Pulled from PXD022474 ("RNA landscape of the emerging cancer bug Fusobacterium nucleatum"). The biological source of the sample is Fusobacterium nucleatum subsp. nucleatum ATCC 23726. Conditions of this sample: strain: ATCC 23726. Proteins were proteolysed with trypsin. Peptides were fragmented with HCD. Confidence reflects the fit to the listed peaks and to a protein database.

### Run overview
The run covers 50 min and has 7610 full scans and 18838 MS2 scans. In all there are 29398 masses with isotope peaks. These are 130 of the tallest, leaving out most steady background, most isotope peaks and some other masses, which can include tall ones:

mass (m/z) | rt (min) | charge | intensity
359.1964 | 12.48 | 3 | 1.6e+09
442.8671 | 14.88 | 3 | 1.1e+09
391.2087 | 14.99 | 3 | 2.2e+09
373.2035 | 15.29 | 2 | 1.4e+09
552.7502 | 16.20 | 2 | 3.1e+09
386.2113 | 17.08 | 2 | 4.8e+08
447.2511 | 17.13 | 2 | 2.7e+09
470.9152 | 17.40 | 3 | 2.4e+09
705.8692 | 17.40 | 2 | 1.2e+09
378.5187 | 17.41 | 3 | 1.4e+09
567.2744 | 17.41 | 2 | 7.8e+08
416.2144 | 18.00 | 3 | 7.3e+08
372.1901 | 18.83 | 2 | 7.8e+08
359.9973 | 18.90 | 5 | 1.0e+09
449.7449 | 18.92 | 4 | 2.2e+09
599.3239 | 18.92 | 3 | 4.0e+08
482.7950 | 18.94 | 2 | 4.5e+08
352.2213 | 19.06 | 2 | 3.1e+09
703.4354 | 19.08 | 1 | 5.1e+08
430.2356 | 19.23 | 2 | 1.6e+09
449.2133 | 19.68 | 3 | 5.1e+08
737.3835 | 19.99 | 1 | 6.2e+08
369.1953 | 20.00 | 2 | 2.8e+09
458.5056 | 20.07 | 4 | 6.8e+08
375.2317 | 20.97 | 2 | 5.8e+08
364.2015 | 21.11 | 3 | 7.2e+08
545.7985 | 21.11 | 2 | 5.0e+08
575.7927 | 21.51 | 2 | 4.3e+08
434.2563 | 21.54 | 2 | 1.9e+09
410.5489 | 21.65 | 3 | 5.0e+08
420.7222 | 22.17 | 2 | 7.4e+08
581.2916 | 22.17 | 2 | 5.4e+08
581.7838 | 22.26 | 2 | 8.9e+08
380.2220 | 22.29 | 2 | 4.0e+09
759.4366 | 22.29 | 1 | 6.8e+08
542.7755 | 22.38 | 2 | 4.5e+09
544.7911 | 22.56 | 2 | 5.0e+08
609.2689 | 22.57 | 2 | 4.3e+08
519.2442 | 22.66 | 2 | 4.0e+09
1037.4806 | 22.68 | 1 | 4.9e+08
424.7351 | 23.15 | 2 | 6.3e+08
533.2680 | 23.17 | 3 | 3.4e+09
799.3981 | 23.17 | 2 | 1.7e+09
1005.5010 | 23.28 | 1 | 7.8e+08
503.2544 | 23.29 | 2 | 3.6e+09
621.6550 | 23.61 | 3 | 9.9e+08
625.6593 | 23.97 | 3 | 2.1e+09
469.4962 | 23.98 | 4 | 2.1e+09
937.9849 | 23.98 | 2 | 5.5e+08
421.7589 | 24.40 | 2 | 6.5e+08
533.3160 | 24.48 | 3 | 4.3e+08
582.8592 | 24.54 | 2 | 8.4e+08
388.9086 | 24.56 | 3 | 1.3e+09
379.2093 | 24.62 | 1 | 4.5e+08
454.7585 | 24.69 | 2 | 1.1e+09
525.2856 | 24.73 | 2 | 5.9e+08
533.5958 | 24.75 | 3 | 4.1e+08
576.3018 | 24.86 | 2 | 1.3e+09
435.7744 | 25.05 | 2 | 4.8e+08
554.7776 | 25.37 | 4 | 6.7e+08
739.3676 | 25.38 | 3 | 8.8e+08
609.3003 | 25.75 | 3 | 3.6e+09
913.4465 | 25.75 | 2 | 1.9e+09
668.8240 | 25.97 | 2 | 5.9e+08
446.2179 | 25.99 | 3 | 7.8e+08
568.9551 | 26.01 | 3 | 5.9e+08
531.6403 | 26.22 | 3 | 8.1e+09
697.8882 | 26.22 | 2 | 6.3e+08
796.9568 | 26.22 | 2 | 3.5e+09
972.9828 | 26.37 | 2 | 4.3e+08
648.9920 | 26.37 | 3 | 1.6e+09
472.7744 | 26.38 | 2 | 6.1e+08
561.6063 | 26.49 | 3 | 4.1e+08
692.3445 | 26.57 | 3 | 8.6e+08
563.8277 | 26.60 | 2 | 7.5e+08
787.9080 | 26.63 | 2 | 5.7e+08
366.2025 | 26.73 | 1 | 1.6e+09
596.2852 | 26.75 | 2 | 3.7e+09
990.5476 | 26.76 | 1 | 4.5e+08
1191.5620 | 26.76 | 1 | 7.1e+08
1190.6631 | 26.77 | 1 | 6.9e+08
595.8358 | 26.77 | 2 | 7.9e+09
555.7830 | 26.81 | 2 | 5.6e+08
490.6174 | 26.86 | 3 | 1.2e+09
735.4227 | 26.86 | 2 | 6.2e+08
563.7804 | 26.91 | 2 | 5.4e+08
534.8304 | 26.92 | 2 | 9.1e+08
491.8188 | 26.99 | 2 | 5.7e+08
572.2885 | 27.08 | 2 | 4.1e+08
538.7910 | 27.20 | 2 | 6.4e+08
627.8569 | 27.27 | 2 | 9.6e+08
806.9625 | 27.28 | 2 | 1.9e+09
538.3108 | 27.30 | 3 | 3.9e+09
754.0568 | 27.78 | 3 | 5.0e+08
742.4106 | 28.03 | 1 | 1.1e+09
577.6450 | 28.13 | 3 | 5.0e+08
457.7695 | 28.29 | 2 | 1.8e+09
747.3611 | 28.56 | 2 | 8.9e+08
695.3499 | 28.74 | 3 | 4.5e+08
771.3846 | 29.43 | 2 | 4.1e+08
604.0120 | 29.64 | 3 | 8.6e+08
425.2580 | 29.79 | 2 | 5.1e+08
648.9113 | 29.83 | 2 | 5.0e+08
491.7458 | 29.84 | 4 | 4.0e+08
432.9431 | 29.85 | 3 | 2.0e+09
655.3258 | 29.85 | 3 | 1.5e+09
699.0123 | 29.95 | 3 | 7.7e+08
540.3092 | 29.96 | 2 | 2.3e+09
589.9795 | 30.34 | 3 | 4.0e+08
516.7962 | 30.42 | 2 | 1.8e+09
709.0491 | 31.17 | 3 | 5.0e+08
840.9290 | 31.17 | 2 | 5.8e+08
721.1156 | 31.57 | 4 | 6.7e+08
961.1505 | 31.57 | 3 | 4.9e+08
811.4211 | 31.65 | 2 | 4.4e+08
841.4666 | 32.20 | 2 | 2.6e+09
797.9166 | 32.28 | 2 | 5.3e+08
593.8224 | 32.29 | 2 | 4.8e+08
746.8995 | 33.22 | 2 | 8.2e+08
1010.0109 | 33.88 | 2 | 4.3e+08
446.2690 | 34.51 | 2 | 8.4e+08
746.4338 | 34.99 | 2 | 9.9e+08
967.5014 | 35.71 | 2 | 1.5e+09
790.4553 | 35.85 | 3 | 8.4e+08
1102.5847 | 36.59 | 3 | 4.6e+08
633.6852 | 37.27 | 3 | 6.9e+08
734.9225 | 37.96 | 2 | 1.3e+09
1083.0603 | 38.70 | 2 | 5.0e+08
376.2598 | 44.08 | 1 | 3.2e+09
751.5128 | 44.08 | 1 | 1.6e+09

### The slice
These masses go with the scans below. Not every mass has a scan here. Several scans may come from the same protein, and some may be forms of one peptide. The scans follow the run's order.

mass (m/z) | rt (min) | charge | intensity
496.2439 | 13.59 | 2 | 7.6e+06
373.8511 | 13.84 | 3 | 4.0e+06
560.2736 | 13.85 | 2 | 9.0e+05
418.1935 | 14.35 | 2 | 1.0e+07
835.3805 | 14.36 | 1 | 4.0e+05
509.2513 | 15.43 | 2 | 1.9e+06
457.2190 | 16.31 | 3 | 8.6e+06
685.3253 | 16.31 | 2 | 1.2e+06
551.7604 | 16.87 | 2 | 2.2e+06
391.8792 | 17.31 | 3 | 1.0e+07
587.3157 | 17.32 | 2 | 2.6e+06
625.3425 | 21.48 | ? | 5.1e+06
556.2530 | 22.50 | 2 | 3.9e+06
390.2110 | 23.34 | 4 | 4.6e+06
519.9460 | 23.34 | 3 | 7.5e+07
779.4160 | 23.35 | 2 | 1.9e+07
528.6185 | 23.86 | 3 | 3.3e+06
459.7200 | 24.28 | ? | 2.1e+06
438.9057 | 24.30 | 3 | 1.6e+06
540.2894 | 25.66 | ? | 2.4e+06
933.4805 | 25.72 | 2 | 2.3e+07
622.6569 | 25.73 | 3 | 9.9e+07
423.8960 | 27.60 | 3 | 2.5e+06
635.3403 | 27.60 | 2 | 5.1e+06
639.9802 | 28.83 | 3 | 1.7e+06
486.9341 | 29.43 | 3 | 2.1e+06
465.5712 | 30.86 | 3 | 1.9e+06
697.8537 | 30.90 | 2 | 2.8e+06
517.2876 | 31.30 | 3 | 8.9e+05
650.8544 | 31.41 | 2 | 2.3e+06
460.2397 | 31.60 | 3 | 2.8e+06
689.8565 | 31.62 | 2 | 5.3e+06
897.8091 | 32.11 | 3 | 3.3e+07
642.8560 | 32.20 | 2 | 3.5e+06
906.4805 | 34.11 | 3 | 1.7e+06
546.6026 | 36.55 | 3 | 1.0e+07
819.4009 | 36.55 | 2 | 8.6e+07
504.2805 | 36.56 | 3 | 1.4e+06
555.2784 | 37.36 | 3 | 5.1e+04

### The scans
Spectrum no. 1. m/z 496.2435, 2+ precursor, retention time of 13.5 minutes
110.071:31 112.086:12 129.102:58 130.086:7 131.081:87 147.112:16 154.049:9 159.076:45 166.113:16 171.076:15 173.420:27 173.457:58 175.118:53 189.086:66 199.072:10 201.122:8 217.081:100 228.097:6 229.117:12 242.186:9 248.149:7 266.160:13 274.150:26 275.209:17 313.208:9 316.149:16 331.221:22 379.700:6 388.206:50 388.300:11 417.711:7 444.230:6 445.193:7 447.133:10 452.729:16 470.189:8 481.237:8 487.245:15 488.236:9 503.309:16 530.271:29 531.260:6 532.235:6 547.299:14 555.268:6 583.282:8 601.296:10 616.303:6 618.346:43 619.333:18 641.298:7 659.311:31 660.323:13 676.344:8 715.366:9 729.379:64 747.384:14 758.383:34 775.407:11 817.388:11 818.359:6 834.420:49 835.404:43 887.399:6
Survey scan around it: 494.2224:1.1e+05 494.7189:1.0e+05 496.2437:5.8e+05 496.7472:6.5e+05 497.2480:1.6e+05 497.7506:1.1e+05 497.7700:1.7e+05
Plausible peptides: {"SEVESERR": "99%"}
Peak labels:
- 217.081: b_2
- 189.086: a_2
- 175.118: y_1
- 388.206: y_6++
- 758.383: y_6-NH3
- 659.311: y_5-NH3
- 530.271: y_4-NH3
- 274.150: y_4++
- 331.221: y_2
- 316.149: b_3
- 452.729: y_7++
- 487.245: precursor-H2O++
- 547.299: y_4
- 112.086: imm(R-NH3)
- 775.407: y_6
- 199.072: b_2-H2O
- 313.208: y_2-H2O
- 676.344: y_5
- 445.193: b_4
- 532.235: b_5
- 379.700: y_6-NH3++

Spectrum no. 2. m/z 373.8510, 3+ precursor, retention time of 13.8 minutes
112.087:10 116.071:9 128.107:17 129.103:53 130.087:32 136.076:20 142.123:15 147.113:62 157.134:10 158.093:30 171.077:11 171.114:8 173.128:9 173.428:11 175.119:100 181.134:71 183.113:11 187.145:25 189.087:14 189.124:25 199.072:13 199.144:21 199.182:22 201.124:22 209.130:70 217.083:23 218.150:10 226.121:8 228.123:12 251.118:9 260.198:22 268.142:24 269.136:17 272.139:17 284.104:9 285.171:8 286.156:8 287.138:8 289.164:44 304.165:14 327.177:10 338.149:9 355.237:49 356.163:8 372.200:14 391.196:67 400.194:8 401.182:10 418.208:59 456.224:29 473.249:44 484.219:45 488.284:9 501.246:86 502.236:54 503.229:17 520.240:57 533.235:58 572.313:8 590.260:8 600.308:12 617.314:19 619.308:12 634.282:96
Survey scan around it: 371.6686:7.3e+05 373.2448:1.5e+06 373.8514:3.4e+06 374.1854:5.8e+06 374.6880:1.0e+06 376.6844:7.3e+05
Plausible peptides: {"QRSEVESER": "99%"}
Peak labels:
- 175.119: y_1
- 501.246: b_4
- 391.196: y_3
- 520.240: y_4
- 502.236: y_4-H2O
- 484.219: b_4-NH3
- 473.249: a_4
- 158.093: y_1-NH3
- 268.142: b_2-NH3
- 304.165: y_2
- 372.200: b_3
- 619.308: y_5
- 600.308: b_5
- 112.087: imm(R-NH3)
- 285.171: b_2
- 286.156: y_2-H2O
- 287.138: y_2-NH3

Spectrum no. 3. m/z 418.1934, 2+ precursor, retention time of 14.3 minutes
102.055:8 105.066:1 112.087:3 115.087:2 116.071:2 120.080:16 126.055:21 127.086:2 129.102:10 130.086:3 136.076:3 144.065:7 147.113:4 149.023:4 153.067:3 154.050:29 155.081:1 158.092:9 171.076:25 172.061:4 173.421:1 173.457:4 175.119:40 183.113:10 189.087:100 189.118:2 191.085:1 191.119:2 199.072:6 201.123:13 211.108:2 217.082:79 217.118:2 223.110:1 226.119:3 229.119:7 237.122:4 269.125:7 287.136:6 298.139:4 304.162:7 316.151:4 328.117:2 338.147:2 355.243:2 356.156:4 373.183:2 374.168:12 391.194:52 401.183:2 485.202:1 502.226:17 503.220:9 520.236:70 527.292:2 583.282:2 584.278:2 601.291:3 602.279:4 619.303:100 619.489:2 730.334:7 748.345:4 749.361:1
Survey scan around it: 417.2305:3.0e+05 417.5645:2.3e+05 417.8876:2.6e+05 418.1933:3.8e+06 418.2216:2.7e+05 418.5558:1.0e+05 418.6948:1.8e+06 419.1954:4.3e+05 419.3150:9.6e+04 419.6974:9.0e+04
Relative to scan 1, this peptide measures about 156.10 Da lighter. Recurring here: that scan's b_2, b_3 and y_1. Shifted by that mass: that scan's y_4 to 391.194 (y_3 here), y_5 to 520.236 (y_4 here), y_6 to 619.303 (y_5 here).
Plausible peptides: {"SEVESER": "99%"}
Peak labels:
- 619.303: y_5
- 189.087: a_2
- 217.082: b_2
- 520.236: y_4
- 391.194: y_3
- 175.119: y_1
- 502.226: y_4-H2O
- 201.123: EV-CO internal
- 374.168: y_3-NH3
- 158.092: y_1-NH3
- 102.055: imm(E)
- 229.119: EV internal
- 304.162: y_2
- 730.334: y_6-H2O
- 199.072: b_2-H2O
- 287.136: y_2-NH3
- 602.279: y_5-NH3
- 748.345: y_6
- 316.151: b_3
- 298.139: b_3-H2O
- 112.087: imm(R-NH3)
- 601.291: y_5-H2O
- 211.108: EV-H2O internal
- 373.183: y_3-H2O

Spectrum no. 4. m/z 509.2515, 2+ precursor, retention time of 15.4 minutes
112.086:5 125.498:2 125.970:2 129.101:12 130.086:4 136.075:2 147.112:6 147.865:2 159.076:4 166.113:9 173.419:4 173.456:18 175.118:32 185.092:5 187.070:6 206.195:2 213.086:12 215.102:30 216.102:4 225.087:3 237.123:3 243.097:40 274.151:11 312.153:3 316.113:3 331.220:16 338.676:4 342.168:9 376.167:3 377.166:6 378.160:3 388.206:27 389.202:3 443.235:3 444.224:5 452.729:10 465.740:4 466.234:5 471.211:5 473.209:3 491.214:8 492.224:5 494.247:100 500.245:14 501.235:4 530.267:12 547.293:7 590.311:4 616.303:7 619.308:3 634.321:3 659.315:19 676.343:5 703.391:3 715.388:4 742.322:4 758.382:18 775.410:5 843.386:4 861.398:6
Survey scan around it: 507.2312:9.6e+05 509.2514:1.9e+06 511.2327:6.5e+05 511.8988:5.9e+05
Relative to scan 1, this peptide measures about 26.02 Da heavier. Recurring here: that scan's y_1, y_2, y_4, y_4++, y_5, y_6, y_6++ and y_7++. Shifted by that mass: that scan's b_2 to 243.097, b_3 to 342.168, b_4 to 471.211.
Plausible peptides: {"(+26)-SEVESERR": "85%"}
Peak labels:
- 243.097: b_2
- 175.118: y_1
- 215.102: a_2
- 388.206: y_6++
- 659.315: y_5-NH3
- 758.382: y_6-NH3
- 331.220: y_2
- 500.245: precursor-H2O++
- 530.267: y_4-NH3
- 274.151: y_4++
- 452.729: y_7++
- 342.168: b_3
- 547.293: y_4
- 676.343: y_5
- 471.211: b_4
- 112.086: imm(R-NH3)
- 775.410: y_6
- 843.386: b_7
- 338.676: y_5++
- 443.235: y_3-NH3
- 225.087: b_2-H2O

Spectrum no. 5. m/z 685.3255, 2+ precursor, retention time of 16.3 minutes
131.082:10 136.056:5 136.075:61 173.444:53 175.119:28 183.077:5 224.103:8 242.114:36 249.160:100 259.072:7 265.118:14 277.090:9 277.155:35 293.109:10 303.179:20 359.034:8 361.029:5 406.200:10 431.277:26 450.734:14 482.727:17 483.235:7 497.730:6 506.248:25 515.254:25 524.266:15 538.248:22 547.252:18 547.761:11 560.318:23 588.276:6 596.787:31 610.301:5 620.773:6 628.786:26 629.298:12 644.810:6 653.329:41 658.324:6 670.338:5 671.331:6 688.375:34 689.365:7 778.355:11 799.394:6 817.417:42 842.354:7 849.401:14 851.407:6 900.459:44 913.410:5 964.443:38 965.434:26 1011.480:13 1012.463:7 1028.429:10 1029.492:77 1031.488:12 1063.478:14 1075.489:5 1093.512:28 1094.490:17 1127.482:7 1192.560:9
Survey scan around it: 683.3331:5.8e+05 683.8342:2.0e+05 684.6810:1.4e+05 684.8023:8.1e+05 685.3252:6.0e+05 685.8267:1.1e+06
Plausible peptides: {"LYEM(ox)EQEKQR": "99%"}
Peak labels:
- 249.160: a_2
- 1029.492: y_8-CH4SO
- 136.075: imm(Y)
- 900.459: y_7-CH4SO
- 817.417: y_6
- 653.329: precursor-CH4SO++
- 964.443: y_7
- 277.155: b_2
- 688.375: y_5
- 596.787: y_9-CH4SO++
- 1093.512: y_8
- 175.119: y_1
- 628.786: y_9++
- 431.277: y_3
- 515.254: y_8-CH4SO++
- 560.318: y_4
- 538.248: y_8-H2O++
- 303.179: y_2
- 547.252: y_8++
- 482.727: y_7++
- 450.734: y_7-CH4SO++
- 406.200: b_3
- 1192.560: y_9-CH4SO
- 799.394: y_6-H2O
- 1075.489: y_8-H2O

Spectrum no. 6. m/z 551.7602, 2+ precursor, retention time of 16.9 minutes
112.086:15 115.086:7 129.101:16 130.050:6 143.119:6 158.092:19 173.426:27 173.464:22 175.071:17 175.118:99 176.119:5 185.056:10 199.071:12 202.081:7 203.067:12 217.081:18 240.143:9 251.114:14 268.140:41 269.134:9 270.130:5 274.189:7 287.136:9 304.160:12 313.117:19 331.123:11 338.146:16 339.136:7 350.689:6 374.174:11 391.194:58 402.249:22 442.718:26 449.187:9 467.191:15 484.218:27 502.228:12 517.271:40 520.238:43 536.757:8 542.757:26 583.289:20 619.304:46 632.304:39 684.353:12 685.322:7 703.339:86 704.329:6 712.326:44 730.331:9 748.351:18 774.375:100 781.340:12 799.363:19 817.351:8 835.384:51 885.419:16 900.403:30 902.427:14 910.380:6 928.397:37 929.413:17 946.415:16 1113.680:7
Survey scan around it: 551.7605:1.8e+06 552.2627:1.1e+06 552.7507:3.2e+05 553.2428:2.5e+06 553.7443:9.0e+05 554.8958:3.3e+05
Relative to scan 2, the neutral mass is about 17.03 Da lighter. Shared peaks include that scan's y_1, y_2, y_3, y_4 and y_5. Shifted by that mass: scan 2's b_2 to 268.140, b_4 to 484.218, b_5 to 583.289.
Plausible peptides: {"(pyro)-QRSEVESER": "99%"}
Peak labels:
- 175.118: y_1
- 391.194: y_3
- 835.384: y_7
- 619.304: y_5
- 712.326: b_6
- 520.238: y_4
- 268.140: b_2
- 928.397: b_8
- 900.403: a_8
- 484.218: b_4
- 542.757: precursor-H2O++
- 583.289: b_5
- 799.363: b_7
- 158.092: y_1-NH3
- 748.351: y_6
- 217.081: SE internal
- 338.146: b_3-NH3
- 467.191: b_4-NH3
- 112.086: imm(R-NH3)
- 251.114: b_2-NH3
- 199.071: SE-H2O internal
- 502.228: y_4-H2O
- 304.160: y_2
- 781.340: b_7-H2O
- 374.174: y_3-NH3
- 287.136: y_2-NH3
- 730.331: y_6-H2O
- 240.143: a_2
- 910.380: b_8-H2O
Probable second peptide in the scan: DSQAADDQVR, charge 2, m/z 552.75; its peaks: b_2 203.067, y_2 274.189, b_3 331.123, y_3 402.249, y_4 517.271, y_5 632.304, y_6 703.339, y_7 774.375

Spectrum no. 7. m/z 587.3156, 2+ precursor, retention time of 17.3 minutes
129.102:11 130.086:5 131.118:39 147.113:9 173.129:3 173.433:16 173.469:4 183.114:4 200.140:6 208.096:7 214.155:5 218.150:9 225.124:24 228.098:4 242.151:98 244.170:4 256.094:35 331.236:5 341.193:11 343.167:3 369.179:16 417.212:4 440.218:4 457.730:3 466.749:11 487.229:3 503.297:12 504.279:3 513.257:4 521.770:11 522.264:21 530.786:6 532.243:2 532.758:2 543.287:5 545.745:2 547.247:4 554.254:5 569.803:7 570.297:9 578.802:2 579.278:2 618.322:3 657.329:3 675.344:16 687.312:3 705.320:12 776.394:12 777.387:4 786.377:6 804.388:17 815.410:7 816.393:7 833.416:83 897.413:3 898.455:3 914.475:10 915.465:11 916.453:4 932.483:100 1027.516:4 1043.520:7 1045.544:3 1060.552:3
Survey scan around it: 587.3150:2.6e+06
Plausible peptides: {"LQVGTGDRAEK": "98%"}
Peak labels:
- 932.483: y_9
- 242.151: b_2
- 833.416: y_8
- 225.124: b_2-NH3
- 522.264: y_10-NH3++
- 675.344: y_6
- 776.394: y_7
- 503.297: y_4
- 129.102: y_1-H2O
- 521.770: y_10-H2O++
- 915.465: y_9-NH3
- 466.749: y_9++
- 914.475: y_9-H2O
- 147.113: y_1
- 1043.520: y_10-NH3
- 815.410: y_8-H2O
- 816.393: y_8-NH3
- 214.155: a_2
- 130.086: y_1-NH3
- 1027.516: b_10
- 417.212: y_8++
- 1060.552: y_10
- 618.322: y_5
- 657.329: y_6-H2O
- 578.802: precursor-NH3++

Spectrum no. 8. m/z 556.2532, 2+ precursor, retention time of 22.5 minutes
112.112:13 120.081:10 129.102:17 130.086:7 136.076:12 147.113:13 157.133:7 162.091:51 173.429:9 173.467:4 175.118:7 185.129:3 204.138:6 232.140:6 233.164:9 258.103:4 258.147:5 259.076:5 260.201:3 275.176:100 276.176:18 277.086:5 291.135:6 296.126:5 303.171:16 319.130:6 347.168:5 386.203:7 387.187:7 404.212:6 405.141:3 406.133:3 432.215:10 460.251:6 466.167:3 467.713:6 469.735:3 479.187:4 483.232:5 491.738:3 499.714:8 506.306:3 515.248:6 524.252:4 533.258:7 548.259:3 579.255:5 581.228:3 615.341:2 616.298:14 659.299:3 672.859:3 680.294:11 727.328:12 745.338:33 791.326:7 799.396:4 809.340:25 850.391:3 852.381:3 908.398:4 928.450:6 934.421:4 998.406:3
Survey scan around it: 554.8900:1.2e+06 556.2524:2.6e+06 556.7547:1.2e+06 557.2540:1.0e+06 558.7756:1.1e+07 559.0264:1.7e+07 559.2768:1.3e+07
Plausible peptides: none found

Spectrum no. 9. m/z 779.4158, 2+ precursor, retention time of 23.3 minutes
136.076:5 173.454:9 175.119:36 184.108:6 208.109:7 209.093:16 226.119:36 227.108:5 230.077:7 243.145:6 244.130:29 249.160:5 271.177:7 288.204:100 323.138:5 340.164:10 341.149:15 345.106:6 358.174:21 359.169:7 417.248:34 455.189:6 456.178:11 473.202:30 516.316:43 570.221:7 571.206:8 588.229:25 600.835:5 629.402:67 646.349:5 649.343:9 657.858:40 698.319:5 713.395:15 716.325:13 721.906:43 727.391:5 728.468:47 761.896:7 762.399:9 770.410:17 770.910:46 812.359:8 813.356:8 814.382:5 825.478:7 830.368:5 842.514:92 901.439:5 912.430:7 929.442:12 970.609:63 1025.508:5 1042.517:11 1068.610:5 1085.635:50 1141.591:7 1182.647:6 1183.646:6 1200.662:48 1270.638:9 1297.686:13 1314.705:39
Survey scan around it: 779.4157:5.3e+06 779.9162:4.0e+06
Plausible peptides: {"DKNDDKNVIVEIR": "99%"}
Peak labels:
- 288.204: y_2
- 842.514: y_7
- 629.402: y_5
- 970.609: y_8
- 1085.635: y_9
- 1200.662: y_10
- 728.468: y_6
- 770.910: precursor-NH3++
- 721.906: y_12++
- 516.316: y_4
- 657.858: y_11++
- 1314.705: y_11
- 226.119: b_2-H2O
- 175.119: y_1
- 417.248: y_3
- 473.202: b_4
- 244.130: b_2
- 588.229: b_5
- 358.174: b_3
- 770.410: precursor-H2O++
- 341.149: b_3-NH3
- 713.395: y_12-NH3++
- 716.325: b_6
- 1297.686: y_11-NH3
- 929.442: b_8
- 1042.517: b_9
- 456.178: b_4-NH3
- 340.164: b_3-H2O
- 649.343: y_11-NH3++
- 1270.638: b_11
- 571.206: b_5-NH3
- 813.356: b_7-H2O isotope
- 812.359: b_7-H2O
- 570.221: b_5-H2O
- 230.077: ND internal
- 1141.591: b_10
- 271.177: y_2-NH3
- 1183.646: y_10-NH3
- 345.106: NDD internal
- 243.145: KN internal
- 455.189: b_4-H2O
- 1182.647: y_10-H2O
- 830.368: b_7
- 1068.610: y_9-NH3
- 901.439: a_8
- 698.319: b_6-H2O
- 600.835: y_10++

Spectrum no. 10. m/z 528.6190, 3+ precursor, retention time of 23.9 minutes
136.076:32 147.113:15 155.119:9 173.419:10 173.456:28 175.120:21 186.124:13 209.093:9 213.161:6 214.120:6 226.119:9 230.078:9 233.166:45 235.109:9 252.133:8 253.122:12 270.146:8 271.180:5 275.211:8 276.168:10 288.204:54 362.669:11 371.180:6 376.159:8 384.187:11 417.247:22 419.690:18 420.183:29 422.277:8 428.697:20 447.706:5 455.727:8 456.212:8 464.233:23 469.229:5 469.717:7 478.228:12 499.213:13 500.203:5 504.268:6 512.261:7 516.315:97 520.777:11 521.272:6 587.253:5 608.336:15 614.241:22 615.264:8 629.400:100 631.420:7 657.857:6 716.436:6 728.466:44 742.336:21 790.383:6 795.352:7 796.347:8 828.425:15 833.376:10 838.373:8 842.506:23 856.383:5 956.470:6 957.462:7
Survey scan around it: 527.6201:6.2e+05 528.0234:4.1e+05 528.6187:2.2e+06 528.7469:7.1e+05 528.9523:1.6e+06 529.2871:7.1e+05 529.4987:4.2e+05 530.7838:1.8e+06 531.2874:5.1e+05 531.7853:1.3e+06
Compared with scan 9, the neutral mass is about 26.02 Da heavier. Recurring here: scan 9's y_1, y_2, y_3, y_4, y_5, y_6, y_7 and y_11++. Moved by the same mass: scan 9's b_2 to 270.146, b_3 to 384.187, b_4 to 499.213, b_5 to 614.241, b_6 to 742.336.
Plausible peptides: {"(+26)-DKNDDKNVIVEIR": "90%"}
Peak labels:
- 629.400: y_5
- 516.315: y_4
- 288.204: y_2
- 728.466: y_6
- 420.183: b_7-NH3++
- 842.506: y_7
- 614.241: b_5
- 417.247: y_3
- 175.120: y_1
- 742.336: b_6
- 428.697: b_7++
- 419.690: b_7-H2O++
- 186.124: NV-CO internal
- 499.213: b_4
- 478.228: b_8++
- 253.122: b_2-NH3
- 362.669: b_6-H2O++
- 384.187: b_3
- 230.078: ND internal
- 270.146: b_2
- 252.133: b_2-H2O
- 838.373: b_7-H2O
- 469.717: b_8-NH3++
- 657.857: y_11++
- 214.120: NV internal
- 213.161: VI internal
- 856.383: b_7
- 271.180: y_2-NH3
- 469.229: b_8-H2O++

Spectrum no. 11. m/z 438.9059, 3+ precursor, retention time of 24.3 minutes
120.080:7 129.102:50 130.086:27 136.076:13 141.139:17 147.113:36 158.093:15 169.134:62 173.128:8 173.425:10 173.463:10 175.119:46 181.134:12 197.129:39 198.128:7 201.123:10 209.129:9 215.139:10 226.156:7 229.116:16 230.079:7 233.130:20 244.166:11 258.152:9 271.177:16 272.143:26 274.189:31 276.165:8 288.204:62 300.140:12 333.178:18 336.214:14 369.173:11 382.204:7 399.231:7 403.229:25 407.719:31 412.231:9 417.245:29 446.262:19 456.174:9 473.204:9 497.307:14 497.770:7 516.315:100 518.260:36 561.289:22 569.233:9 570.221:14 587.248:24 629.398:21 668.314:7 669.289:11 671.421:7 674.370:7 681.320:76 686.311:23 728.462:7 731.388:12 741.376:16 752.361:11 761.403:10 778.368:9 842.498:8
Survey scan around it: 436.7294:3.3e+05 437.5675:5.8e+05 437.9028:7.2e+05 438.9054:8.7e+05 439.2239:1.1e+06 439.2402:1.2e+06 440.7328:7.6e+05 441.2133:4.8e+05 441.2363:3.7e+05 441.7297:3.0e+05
Against scan 9, the neutral mass is about 243.12 Da lighter. Recurring here: that scan's y_1, y_2, y_3, y_4, y_5, y_6 and y_7. Moved by the same mass: that scan's b_4 to 230.079 (b_2 here), b_6 to 473.204 (b_4 here), b_7 to 587.248 (b_5 here), b_8 to 686.311 (b_6 here).
Plausible peptides: {"NDDKNVIVEIR": "99%"}
Peak labels:
- 516.315: y_4
- 288.204: y_2
- 175.119: y_1
- 417.245: y_3
- 587.248: b_5
- 686.311: b_6
- 629.398: y_5
- 271.177: y_2-NH3
- 158.093: y_1-NH3
- 570.221: b_5-NH3
- 669.289: b_6-NH3
- 456.174: b_4-NH3
- 569.233: b_5-H2O
- 473.204: b_4
- 209.129: y_3++
- 842.498: y_7
- 230.079: b_2
- 399.231: y_3-H2O
- 728.462: y_6

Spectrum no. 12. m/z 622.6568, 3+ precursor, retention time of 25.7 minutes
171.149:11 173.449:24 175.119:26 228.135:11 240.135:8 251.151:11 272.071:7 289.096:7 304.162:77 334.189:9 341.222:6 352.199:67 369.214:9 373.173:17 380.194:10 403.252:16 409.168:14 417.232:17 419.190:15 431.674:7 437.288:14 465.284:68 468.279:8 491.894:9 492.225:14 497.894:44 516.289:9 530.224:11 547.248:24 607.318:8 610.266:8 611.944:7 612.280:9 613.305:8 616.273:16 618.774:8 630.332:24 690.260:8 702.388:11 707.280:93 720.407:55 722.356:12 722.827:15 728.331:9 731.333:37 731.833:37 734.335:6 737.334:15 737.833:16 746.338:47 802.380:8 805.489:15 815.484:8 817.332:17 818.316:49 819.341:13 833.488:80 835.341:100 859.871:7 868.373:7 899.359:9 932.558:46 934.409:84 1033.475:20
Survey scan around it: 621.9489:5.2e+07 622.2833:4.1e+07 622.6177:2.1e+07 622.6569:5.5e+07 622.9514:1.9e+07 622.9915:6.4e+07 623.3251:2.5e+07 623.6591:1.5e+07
Plausible peptides: {"ITHLPTGIVVQC(cam)QDER": "99%"}
Peak labels:
- 835.341: y_6
- 707.280: y_5
- 934.409: y_7
- 833.488: b_8
- 304.162: y_2
- 465.284: b_4
- 352.199: b_3
- 720.407: b_7
- 818.316: y_6-NH3
- 932.558: b_9
- 175.119: y_1
- 547.248: y_4
- 1033.475: y_8
- 817.332: y_6-H2O
- 419.190: y_3
- 409.168: y_6-H2O++
- 437.288: a_4
- 251.151: HL internal
- 228.135: VQ internal
- 530.224: y_4-NH3
- 334.189: b_3-H2O
- 369.214: LPTG internal
- 815.484: b_8-H2O
- 289.096: QC(cam) internal

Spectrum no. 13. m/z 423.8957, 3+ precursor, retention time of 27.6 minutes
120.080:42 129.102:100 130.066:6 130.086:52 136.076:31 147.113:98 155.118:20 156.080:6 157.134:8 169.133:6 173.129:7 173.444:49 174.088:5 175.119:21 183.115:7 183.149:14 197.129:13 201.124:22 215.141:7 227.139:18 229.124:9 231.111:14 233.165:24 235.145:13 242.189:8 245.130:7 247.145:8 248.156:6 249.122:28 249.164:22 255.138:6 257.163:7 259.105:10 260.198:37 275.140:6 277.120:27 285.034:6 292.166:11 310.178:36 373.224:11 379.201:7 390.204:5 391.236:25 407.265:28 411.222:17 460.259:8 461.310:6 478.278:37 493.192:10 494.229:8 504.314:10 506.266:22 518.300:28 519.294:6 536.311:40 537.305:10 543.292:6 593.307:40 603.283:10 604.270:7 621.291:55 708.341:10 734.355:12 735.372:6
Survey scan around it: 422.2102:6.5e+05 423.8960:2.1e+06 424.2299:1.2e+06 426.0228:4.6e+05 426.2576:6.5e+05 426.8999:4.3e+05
Plausible peptides: {"KYVDDIEFIK": "99%"}
Peak labels:
- 129.102: y_1-H2O
- 147.113: y_1
- 621.291: b_5
- 130.086: y_1-NH3
- 120.080: imm(F)
- 536.311: y_4
- 260.198: y_2
- 136.076: imm(Y)
- 518.300: y_4-H2O
- 249.122: EF-CO internal
- 407.265: y_3
- 277.120: EF internal
- 391.236: b_3
- 506.266: b_4
- 292.166: b_2
- 373.224: b_3-H2O
- 493.192: YVDD internal
- 603.283: b_5-H2O
- 242.189: y_2-H2O
- 604.270: b_5-NH3
- 275.140: b_2-NH3
- 390.204: IEF internal

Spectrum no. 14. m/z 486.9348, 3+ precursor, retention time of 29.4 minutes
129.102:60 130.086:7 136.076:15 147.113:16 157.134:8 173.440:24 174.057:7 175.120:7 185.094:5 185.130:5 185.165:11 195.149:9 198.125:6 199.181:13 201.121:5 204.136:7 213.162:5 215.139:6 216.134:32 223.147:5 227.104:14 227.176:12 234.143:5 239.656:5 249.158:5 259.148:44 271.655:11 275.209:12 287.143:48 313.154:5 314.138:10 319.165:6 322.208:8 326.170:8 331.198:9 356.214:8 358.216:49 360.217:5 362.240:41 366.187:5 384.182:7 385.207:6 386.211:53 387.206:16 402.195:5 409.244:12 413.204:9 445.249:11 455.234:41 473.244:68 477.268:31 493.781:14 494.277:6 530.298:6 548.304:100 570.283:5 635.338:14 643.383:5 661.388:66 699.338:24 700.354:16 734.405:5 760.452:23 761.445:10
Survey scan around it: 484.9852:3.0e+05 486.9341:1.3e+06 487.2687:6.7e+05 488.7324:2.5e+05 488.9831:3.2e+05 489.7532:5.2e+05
Plausible peptides: {"(+26)-M(ox)LVSPEVLADSKK": "90%"}
Peak labels:
- 548.304: y_5
- 473.244: b_4
- 661.388: y_6
- 129.102: y_1-H2O
- 386.211: b_3
- 358.216: a_3
- 287.143: b_2
- 259.148: a_2
- 455.234: b_4-H2O
- 362.240: y_3
- 216.134: SK internal
- 477.268: y_4
- 699.338: b_6
- 760.452: y_7
- 147.113: y_1
- 227.104: PE internal
- 635.338: b_6-CH4SO
- 493.781: y_9++
- 409.244: b_4-CH4SO
- 275.209: y_2
- 445.249: y_8++
- 314.138: SPE internal
- 331.198: y_6++
- 413.204: VSPE internal
- 157.134: LA-CO internal
- 326.170: PEV internal
- 174.057: b_1
- 130.086: y_1-NH3
- 530.298: y_5-H2O
- 198.125: SK-H2O internal
- 185.094: SP internal
- 734.405: b_7-CH4SO
- 185.130: LA internal

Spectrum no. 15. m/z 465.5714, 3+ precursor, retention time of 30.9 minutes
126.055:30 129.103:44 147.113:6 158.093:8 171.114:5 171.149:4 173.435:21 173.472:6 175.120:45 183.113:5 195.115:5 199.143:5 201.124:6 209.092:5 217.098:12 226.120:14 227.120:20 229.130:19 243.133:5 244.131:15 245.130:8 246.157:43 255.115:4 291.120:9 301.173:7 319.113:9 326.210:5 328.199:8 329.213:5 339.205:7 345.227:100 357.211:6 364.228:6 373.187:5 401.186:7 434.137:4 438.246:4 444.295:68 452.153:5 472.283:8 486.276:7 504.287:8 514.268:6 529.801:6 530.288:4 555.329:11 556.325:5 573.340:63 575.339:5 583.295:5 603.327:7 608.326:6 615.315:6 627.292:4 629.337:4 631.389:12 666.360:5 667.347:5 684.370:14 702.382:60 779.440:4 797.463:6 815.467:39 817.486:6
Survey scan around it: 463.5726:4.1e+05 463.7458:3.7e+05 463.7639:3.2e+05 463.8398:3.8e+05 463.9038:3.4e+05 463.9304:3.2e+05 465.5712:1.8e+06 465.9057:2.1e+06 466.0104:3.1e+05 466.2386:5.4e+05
Plausible peptides: {"(ac)-M(ox)FDKLEEVVAR": "99%"}
Peak labels:
- 345.227: y_3
- 444.295: y_4
- 573.340: y_5
- 702.382: y_6
- 175.120: y_1
- 246.157: y_2
- 815.467: y_7
- 229.130: y_2-NH3
- 244.131: DK internal
- 684.370: y_6-H2O
- 555.329: y_5-H2O
- 319.113: b_2-H2O
- 472.283: y_8++
- 158.093: y_1-NH3
- 504.287: FDKL internal
- 328.199: y_3-NH3
- 603.327: y_10++
- 529.801: y_9++
- 797.463: y_7-H2O
- 452.153: b_3
- 171.114: VA internal
- 243.133: LE internal
- 629.337: b_5-CH4SO
- 434.137: b_3-H2O

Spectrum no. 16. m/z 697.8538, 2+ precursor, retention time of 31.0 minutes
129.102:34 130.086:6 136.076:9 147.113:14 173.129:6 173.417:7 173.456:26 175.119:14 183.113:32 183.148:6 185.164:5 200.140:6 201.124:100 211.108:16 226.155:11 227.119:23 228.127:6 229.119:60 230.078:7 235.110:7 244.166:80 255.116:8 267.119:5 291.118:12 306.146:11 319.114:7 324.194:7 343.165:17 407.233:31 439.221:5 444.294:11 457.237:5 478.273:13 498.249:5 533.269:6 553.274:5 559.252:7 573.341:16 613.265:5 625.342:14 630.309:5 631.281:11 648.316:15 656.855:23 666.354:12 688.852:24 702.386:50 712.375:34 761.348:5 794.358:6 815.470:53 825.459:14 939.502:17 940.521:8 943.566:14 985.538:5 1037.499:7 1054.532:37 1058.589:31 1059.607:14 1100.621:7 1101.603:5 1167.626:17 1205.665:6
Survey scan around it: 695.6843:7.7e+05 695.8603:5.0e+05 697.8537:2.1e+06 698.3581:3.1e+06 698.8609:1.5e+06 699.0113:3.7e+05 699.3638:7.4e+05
The same neutral mass as scan 15, at another charge and at about the same time. Recurring here: scan 15's y_1, y_4, y_5, y_6 and y_7.
Plausible peptides: {"(ac)-M(ox)FDKLEEVVAR": "99%"}
Peak labels:
- 815.470: y_7
- 702.386: y_6
- 1058.589: y_9
- 688.852: precursor-H2O++
- 573.341: y_5
- 943.566: y_8
- 175.119: y_1
- 444.294: y_4
- 319.114: b_2-H2O
- 1205.665: y_10
Probable second peptide in the scan: EVIDNLSFAYPK, charge 2, m/z 698.36; its peaks: y_1 147.113, b_2 229.119, y_2 244.166, y_3 407.233, b_4 457.237, y_4 478.273, y_5 625.342, y_6 712.375, y_7 825.459, y_8 939.502, y_9 1054.532

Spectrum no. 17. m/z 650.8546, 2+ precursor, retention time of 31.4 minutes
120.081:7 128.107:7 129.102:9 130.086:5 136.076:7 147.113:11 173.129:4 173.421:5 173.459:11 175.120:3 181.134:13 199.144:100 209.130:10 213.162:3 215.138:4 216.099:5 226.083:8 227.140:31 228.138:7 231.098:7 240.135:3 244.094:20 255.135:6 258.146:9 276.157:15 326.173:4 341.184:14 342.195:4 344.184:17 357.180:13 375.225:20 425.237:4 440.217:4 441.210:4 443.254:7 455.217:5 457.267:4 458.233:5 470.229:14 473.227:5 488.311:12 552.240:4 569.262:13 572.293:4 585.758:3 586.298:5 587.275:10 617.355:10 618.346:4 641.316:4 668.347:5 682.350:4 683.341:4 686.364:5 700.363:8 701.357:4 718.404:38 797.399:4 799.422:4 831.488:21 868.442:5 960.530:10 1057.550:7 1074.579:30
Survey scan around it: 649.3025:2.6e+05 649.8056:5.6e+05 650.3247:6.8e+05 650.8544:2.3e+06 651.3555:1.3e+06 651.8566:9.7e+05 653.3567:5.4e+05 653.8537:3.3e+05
Plausible peptides: {"(ac)-AINEITEIVEK": "45%", "(ac)-ALNEITEIVEK": "45%"}
Peak labels for the first candidate:
- 199.144: a_2
- 718.404: y_6
- 227.140: b_2
- 1074.579: y_9
- 831.488: y_7
- 375.225: y_3
- 244.094: NE internal
- 344.184: EIT internal
- 276.157: y_2
- 341.184: b_3
- 470.229: b_4
- 357.180: INE internal
- 488.311: y_4
- 147.113: y_1
- 209.130: b_2-H2O
- 960.530: y_8
- 617.355: y_5
- 129.102: y_1-H2O
- 258.146: y_2-H2O
- 226.083: NE-H2O internal
- 231.098: TE internal
- 443.254: TEIV internal
- 1057.550: y_9-NH3
- 216.099: NE-CO internal
- 130.086: y_1-NH3
- 473.227: EITE internal
- 326.173: EIT-H2O internal
- 457.267: ITEI internal
- 213.162: IV internal

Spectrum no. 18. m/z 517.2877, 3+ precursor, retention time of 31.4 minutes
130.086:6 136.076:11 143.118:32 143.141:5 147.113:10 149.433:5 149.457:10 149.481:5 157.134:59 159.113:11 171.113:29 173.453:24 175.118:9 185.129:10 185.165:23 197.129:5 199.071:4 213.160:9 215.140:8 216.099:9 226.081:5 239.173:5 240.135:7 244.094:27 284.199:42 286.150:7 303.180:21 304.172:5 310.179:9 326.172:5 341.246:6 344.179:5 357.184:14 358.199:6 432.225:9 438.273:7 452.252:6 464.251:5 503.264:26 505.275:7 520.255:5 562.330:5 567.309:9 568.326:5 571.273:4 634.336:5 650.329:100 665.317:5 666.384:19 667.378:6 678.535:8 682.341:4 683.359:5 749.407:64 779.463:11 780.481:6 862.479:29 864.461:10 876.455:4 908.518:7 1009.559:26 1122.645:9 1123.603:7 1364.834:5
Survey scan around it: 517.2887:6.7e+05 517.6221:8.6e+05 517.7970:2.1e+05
Plausible peptides: {"AINEITEIVEKYK": "50%", "ALNEITEIVEKYK": "50%"}
Peak labels for the first candidate:
- 157.134: a_2
- 1009.559: y_8
- 666.384: y_5
- 779.463: y_6
- 136.076: imm(Y)
- 147.113: y_1
- 185.129: b_2
- 310.179: y_2
- 1122.645: y_9
- 567.309: y_4
- 505.275: y_8++
- 908.518: y_7
- 438.273: y_3
- 130.086: y_1-NH3
- 683.359: y_11++
Probable second peptide in the scan: GILVFAEQR, charge 2, m/z 516.80; its peaks: b_2 171.113, y_1 175.118, b_3 284.199, y_2 303.180, y_3 432.225, y_5 650.329, y_7 862.479

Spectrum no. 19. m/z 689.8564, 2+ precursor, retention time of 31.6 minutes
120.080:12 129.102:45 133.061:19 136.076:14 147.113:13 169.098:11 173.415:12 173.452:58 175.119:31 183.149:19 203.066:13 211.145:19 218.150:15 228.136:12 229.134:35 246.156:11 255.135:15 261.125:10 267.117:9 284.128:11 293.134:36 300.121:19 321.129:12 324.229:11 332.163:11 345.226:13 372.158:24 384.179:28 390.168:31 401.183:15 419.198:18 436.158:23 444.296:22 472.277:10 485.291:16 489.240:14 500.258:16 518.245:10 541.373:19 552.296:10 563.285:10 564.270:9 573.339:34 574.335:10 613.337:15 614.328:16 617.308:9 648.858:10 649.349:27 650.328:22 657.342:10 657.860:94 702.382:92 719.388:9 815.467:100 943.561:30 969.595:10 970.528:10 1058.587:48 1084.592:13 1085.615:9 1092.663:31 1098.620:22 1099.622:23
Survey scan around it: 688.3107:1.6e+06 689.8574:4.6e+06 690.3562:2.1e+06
Relative to scan 15, this peptide measures about 15.99 Da lighter. The peaks in common include that scan's y_1, y_2, y_3, y_4, y_5, y_6 and y_7. Moved by the same mass: that scan's b_3 to 436.158.
Plausible peptides: {"(ac)-MFDKLEEVVAR": "99%"}
Peak labels:
- 815.467: y_7
- 702.382: y_6
- 1058.587: y_9
- 293.134: a_2
- 229.134: y_2-NH3
- 573.339: y_5
- 175.119: y_1
- 943.561: y_8
- 436.158: b_3
- 444.296: y_4
- 345.226: y_3
- 120.080: imm(F)
- 321.129: b_2
- 246.156: y_2

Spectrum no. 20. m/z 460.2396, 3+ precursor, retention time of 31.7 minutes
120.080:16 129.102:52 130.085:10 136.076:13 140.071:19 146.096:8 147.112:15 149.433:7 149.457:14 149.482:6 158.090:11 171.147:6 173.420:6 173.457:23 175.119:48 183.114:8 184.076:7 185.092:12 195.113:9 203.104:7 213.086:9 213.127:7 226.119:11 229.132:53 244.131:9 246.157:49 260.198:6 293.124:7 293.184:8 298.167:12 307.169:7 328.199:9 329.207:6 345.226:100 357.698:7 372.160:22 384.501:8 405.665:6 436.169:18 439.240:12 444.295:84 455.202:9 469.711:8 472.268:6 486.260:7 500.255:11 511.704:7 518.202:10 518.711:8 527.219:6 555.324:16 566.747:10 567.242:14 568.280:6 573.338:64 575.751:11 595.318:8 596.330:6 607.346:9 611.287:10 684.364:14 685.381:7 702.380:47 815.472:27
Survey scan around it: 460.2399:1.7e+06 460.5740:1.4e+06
The same neutral mass as scan 19, in a different charge state and at about the same time. The peaks in common include scan 19's y_1, y_2, y_3, y_4, y_5, y_6 and y_7.
Plausible peptides: {"(ac)-MFDKLEEVVAR": "98%"}
Peak labels:
- 345.226: y_3
- 444.295: y_4
- 573.338: y_5
- 229.132: y_2-NH3
- 246.157: y_2
- 175.119: y_1
- 702.380: y_6
- 815.472: y_7
- 555.324: y_5-H2O
- 120.080: imm(F)
- 684.364: y_6-H2O
- 244.131: DK internal
- 328.199: y_3-NH3
- 486.260: DKLE internal

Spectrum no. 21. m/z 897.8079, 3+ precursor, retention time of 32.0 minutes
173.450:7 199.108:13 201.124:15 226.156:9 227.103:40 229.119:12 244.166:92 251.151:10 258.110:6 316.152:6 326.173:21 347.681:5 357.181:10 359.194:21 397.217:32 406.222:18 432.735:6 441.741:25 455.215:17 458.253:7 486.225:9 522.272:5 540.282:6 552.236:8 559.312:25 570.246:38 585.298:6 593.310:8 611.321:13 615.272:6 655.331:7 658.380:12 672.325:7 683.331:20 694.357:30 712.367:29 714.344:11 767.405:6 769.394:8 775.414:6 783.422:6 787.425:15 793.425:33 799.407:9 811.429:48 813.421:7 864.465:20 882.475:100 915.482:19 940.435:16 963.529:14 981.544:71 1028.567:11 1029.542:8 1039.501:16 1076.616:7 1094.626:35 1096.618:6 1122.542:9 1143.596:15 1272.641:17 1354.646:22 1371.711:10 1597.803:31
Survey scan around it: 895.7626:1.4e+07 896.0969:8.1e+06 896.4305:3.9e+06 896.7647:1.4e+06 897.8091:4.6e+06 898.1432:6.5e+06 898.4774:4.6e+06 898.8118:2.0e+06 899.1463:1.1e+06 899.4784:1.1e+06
Plausible peptides: {"IHTSTATVAVLPEVEDIQEVTVDPK": "98%"}
Peak labels:
- 882.475: b_9
- 244.166: y_2
- 981.544: b_10
- 811.429: b_8
- 227.103: PE internal
- 570.246: PEVED internal
- 1094.626: b_11
- 793.425: b_8-H2O
- 397.217: b_8-H2O++
- 1597.803: y_14
- 694.357: b_7-H2O
- 712.367: b_7
- 441.741: b_9++
- 559.312: y_5
- 359.194: y_3
- 326.173: PEV internal
- 864.465: b_9-H2O
- 683.331: PEVEDI internal
- 915.482: y_8
- 406.222: b_8++
- 455.215: PEVE internal
- 1272.641: y_11
- 201.124: TV internal
- 1143.596: y_10
- 787.425: y_7
- 963.529: b_10-H2O
- 611.321: b_6
- 199.108: PE-CO internal
- 658.380: y_6
- 229.119: EV internal
- 1028.567: y_9
- 251.151: b_2
- 1371.711: y_12
- 357.181: DIQ internal
- 486.225: EDIQ internal
- 226.156: y_2-H2O
- 799.407: y_14++
- 593.310: b_6-H2O
- 1076.616: b_11-H2O
- 540.282: b_5
- 258.110: QE internal
- 432.735: b_9-H2O++
- 316.152: TVD internal
- 347.681: b_7-H2O++
- 522.272: b_5-H2O

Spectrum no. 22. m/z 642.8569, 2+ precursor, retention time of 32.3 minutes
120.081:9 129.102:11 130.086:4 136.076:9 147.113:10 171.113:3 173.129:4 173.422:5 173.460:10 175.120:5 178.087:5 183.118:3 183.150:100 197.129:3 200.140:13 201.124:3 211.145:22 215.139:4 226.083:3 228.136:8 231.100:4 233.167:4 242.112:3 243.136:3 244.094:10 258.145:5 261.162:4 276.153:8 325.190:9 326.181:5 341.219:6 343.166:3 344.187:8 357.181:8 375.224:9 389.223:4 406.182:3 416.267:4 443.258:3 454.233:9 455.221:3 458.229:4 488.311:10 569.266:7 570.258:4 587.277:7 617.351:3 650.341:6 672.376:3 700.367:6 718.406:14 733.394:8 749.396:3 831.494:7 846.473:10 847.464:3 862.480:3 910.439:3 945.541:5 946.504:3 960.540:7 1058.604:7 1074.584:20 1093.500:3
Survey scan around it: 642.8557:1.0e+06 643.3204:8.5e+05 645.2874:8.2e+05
Plausible peptides: {"(+26)-AINEITEIVEK": "45%", "(+26)-ALNEITEIVEK": "45%"}
Peak labels for the first candidate:
- 183.150: a_2
- 211.145: b_2
- 1074.584: y_9
- 718.406: y_6
- 200.140: IN-CO internal
- 129.102: y_1-H2O
- 488.311: y_4
- 147.113: y_1
- 244.094: NE internal
- 325.190: b_3
- 454.233: b_4
- 375.224: y_3
- 228.136: IN internal
- 344.187: EIT internal
- 357.181: INE internal
- 276.153: y_2
- 960.540: y_8
- 831.494: y_7
- 650.341: b_6-H2O
- 258.145: y_2-H2O
- 215.139: IT internal
- 231.100: TE internal
- 458.229: NEIT internal
- 130.086: y_1-NH3
- 243.136: EI internal
- 617.351: y_5
- 197.129: IT-H2O internal
- 226.083: NE-H2O internal

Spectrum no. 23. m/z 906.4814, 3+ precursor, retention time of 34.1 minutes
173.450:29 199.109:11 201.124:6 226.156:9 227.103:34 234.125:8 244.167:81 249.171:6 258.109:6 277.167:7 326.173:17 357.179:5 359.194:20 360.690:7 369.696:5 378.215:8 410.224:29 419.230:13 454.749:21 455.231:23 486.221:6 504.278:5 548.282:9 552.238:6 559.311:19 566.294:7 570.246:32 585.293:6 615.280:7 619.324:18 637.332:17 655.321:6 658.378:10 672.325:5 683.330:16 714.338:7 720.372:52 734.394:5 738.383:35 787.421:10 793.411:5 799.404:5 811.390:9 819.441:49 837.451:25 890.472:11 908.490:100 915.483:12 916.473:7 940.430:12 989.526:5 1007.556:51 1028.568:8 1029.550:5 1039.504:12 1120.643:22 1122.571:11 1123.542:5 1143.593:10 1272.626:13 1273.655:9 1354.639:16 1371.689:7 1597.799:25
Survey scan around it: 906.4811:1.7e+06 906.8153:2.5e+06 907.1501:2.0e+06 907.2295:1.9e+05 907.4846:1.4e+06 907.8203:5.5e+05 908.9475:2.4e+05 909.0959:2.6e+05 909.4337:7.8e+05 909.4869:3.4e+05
Compared with scan 21, the neutral mass is about 26.02 Da heavier. The peaks in common include scan 21's y_6, y_7, y_8, y_9, y_10, y_11, y_14 and y_14++. Shifted by that mass: scan 21's b_2 to 277.167, b_5 to 566.294, b_6 to 637.332, b_7 to 738.383, b_8 to 837.451.
Plausible peptides: {"(+26)-IHTSTATVAVLPEVEDIQEVTVDPK": "90%"}
Peak labels:
- 908.490: b_9
- 244.167: y_2
- 720.372: b_7-H2O
- 1007.556: b_10
- 819.441: b_8-H2O
- 738.383: b_7
- 227.103: PE internal
- 570.246: PEVED internal
- 410.224: b_8-H2O++
- 1597.799: y_14
- 837.451: b_8
- 1120.643: b_11
- 454.749: b_9++
- 359.194: y_3
- 559.311: y_5
- 619.324: b_6-H2O
- 326.173: PEV internal
- 637.332: b_6
- 683.330: PEVEDI internal
- 419.230: b_8++
- 1272.626: y_11
- 915.483: y_8
- 199.109: PE-CO internal
- 890.472: b_9-H2O
- 658.378: y_6
- 1143.593: y_10
- 787.421: y_7
- 548.282: b_5-H2O
- 226.156: y_2-H2O
- 378.215: b_3
- 1028.568: y_9
- 360.690: b_7-H2O++
- 277.167: b_2
- 566.294: b_5
- 258.109: QE internal
- 486.221: EDIQ internal
- 249.171: a_2
- 201.124: TV internal
- 799.404: y_14++
- 369.696: b_7++
- 504.278: b_10++
- 357.179: DIQ internal

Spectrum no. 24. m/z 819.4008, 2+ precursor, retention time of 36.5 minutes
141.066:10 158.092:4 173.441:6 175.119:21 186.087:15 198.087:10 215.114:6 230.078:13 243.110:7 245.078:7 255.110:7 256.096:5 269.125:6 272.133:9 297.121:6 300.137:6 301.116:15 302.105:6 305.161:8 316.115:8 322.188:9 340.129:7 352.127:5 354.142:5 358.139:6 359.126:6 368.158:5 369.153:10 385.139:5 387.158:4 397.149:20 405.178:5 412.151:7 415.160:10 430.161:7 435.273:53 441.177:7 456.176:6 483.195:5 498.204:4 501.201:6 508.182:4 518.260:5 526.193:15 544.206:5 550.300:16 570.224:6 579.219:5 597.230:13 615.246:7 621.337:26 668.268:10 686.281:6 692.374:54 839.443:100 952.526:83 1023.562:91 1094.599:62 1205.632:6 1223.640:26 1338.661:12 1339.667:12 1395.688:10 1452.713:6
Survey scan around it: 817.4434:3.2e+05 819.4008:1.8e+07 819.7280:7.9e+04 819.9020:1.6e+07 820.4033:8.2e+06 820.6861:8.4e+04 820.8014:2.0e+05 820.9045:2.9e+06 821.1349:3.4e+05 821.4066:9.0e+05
Plausible peptides: {"GGAGGDEAALFAADLFR": "99%"}
Peak labels:
- 839.443: y_7
- 1023.562: y_9
- 952.526: y_8
- 1094.599: y_10
- 692.374: y_6
- 435.273: y_3
- 1223.640: y_11
- 621.337: y_5
- 175.119: y_1
- 397.149: b_6-H2O
- 550.300: y_4
- 301.116: AGGD internal
- 186.087: b_3
- 526.193: b_7-H2O
- 597.230: b_8-H2O
- 230.078: GGD internal
- 1339.667: y_12 isotope
- 1338.661: y_12
- 1395.688: y_13
- 668.268: b_9-H2O
- 415.160: b_6
- 322.188: y_2
- 316.115: DEA internal
- 305.161: y_2-NH3
- 245.078: DE internal
- 243.110: b_4
- 1452.713: y_14
- 686.281: b_9
- 215.114: a_4
- 1205.632: y_11-H2O
- 405.178: FAAD internal
- 544.206: b_7
- 158.092: a_3

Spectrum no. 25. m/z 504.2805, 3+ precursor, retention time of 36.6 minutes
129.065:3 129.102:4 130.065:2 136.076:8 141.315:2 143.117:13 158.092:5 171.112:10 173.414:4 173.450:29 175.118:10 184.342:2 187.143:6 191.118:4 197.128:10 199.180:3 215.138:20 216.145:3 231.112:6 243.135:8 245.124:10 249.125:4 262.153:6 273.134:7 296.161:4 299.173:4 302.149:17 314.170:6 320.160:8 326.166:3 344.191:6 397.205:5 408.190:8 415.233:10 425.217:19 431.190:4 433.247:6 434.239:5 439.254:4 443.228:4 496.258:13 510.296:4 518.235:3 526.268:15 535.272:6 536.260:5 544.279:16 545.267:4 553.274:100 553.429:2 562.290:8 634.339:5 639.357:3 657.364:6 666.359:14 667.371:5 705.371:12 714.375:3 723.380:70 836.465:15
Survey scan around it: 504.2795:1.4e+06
Plausible peptides: {"EIAFTIIGLGAYSR": "99%"}
Peak labels:
- 553.274: y_5
- 723.380: y_7
- 215.138: a_2
- 425.217: y_3
- 302.149: AFT-H2O internal
- 544.279: b_5-H2O
- 836.465: y_8
- 666.359: y_6
- 496.258: y_4
- 143.117: IG-CO internal
- 705.371: y_7-H2O
- 171.112: IG internal
- 175.118: y_1
- 245.124: y_2-NH3
- 320.160: AFT internal
- 136.076: imm(Y)
- 562.290: b_5
- 243.135: b_2
- 408.190: y_3-NH3
- 262.153: y_2
- 657.364: b_6-H2O
- 535.272: y_5-H2O
- 231.112: FT-H2O internal
- 433.247: IAFT internal
- 314.170: b_3
- 158.092: y_1-NH3
- 443.228: b_4-H2O
- 299.173: GLGA internal
- 249.125: FT internal
- 296.161: b_3-H2O
- 129.065: GA internal

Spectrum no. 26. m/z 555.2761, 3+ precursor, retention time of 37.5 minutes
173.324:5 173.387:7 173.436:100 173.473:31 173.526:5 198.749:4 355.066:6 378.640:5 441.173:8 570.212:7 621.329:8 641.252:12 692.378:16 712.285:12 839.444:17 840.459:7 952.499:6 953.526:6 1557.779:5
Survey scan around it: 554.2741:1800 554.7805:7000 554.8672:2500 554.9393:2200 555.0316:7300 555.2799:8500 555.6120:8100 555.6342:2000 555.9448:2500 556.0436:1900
Plausible peptides: {"(+26)-GGAGGDEAALFAADLFR": "35%"}
Peak labels:
- 839.444: y_7
- 692.378: y_6
- 641.252: b_8
- 712.285: b_9
- 621.329: y_5
- 441.173: b_6
- 570.212: b_7

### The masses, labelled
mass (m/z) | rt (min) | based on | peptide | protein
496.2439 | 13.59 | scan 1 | SEVESERR | prfA
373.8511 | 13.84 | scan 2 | QRSEVESER | prfA
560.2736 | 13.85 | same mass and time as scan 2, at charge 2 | QRSEVESER | prfA
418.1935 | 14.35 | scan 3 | SEVESER | prfA
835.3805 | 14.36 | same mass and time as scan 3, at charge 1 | SEVESER | prfA
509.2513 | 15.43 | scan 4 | (+26)-SEVESERR | prfA
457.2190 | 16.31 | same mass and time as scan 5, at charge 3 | LYEM(ox)EQEKQR | prfA
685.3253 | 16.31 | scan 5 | LYEM(ox)EQEKQR | prfA
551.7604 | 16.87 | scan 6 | (pyro)-QRSEVESER | prfA
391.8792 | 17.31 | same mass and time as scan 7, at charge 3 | LQVGTGDRAEK | prfA
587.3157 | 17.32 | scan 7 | LQVGTGDRAEK | prfA
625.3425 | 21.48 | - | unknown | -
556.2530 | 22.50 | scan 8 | unknown | -
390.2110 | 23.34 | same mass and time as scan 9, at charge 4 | DKNDDKNVIVEIR | prfA
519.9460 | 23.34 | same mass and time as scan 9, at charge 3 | DKNDDKNVIVEIR | prfA
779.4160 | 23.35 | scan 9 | DKNDDKNVIVEIR | prfA
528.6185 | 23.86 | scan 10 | (+26)-DKNDDKNVIVEIR | prfA
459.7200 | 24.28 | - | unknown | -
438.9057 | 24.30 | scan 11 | NDDKNVIVEIR | prfA
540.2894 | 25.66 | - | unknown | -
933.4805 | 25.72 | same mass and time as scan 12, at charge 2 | ITHLPTGIVVQC(cam)QDER | prfA
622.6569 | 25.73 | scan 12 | ITHLPTGIVVQC(cam)QDER | prfA
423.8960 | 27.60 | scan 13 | KYVDDIEFIK | prfA
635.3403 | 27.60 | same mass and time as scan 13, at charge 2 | KYVDDIEFIK | prfA
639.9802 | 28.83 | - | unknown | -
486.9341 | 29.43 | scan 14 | (+26)-M(ox)LVSPEVLADSKK | prfA
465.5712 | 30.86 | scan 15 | (ac)-M(ox)FDKLEEVVAR | prfA
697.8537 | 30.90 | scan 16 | (ac)-M(ox)FDKLEEVVAR | prfA
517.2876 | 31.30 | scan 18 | AINEITEIVEKYK (I or L uncertain) | prfA
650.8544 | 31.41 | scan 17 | (ac)-AINEITEIVEK (I or L uncertain) | prfA
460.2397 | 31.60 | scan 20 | (ac)-MFDKLEEVVAR | prfA
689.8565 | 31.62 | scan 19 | (ac)-MFDKLEEVVAR | prfA
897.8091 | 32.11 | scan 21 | IHTSTATVAVLPEVEDIQEVTVDPK | prfA
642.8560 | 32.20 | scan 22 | (+26)-AINEITEIVEK (I or L uncertain) | prfA
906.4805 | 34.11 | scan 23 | (+26)-IHTSTATVAVLPEVEDIQEVTVDPK | prfA
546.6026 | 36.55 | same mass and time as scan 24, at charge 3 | GGAGGDEAALFAADLFR | prfA
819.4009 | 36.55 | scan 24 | GGAGGDEAALFAADLFR | prfA
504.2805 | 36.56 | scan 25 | EIAFTIIGLGAYSR | prfA
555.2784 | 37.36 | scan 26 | (+26)-GGAGGDEAALFAADLFR (only a guess) | prfA, if the peptide is right

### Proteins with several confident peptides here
- Scans 1, 2, 3, 4, 5, 6, 7, 9, 10, 11, 12, 13, 14, 15, 16, 17, 18, 19, 20, 21, 22, 23, 24 and 25: 16 peptides of Peptide chain release factor 1 (prfA, Q8R5W0). These scans cover residues 9-19, 26-38, 45-57, 61-70, 111-140, 168-181, 203-227, 253-268 and 285-313 of its 365 residues. Scan 26 may belong here too.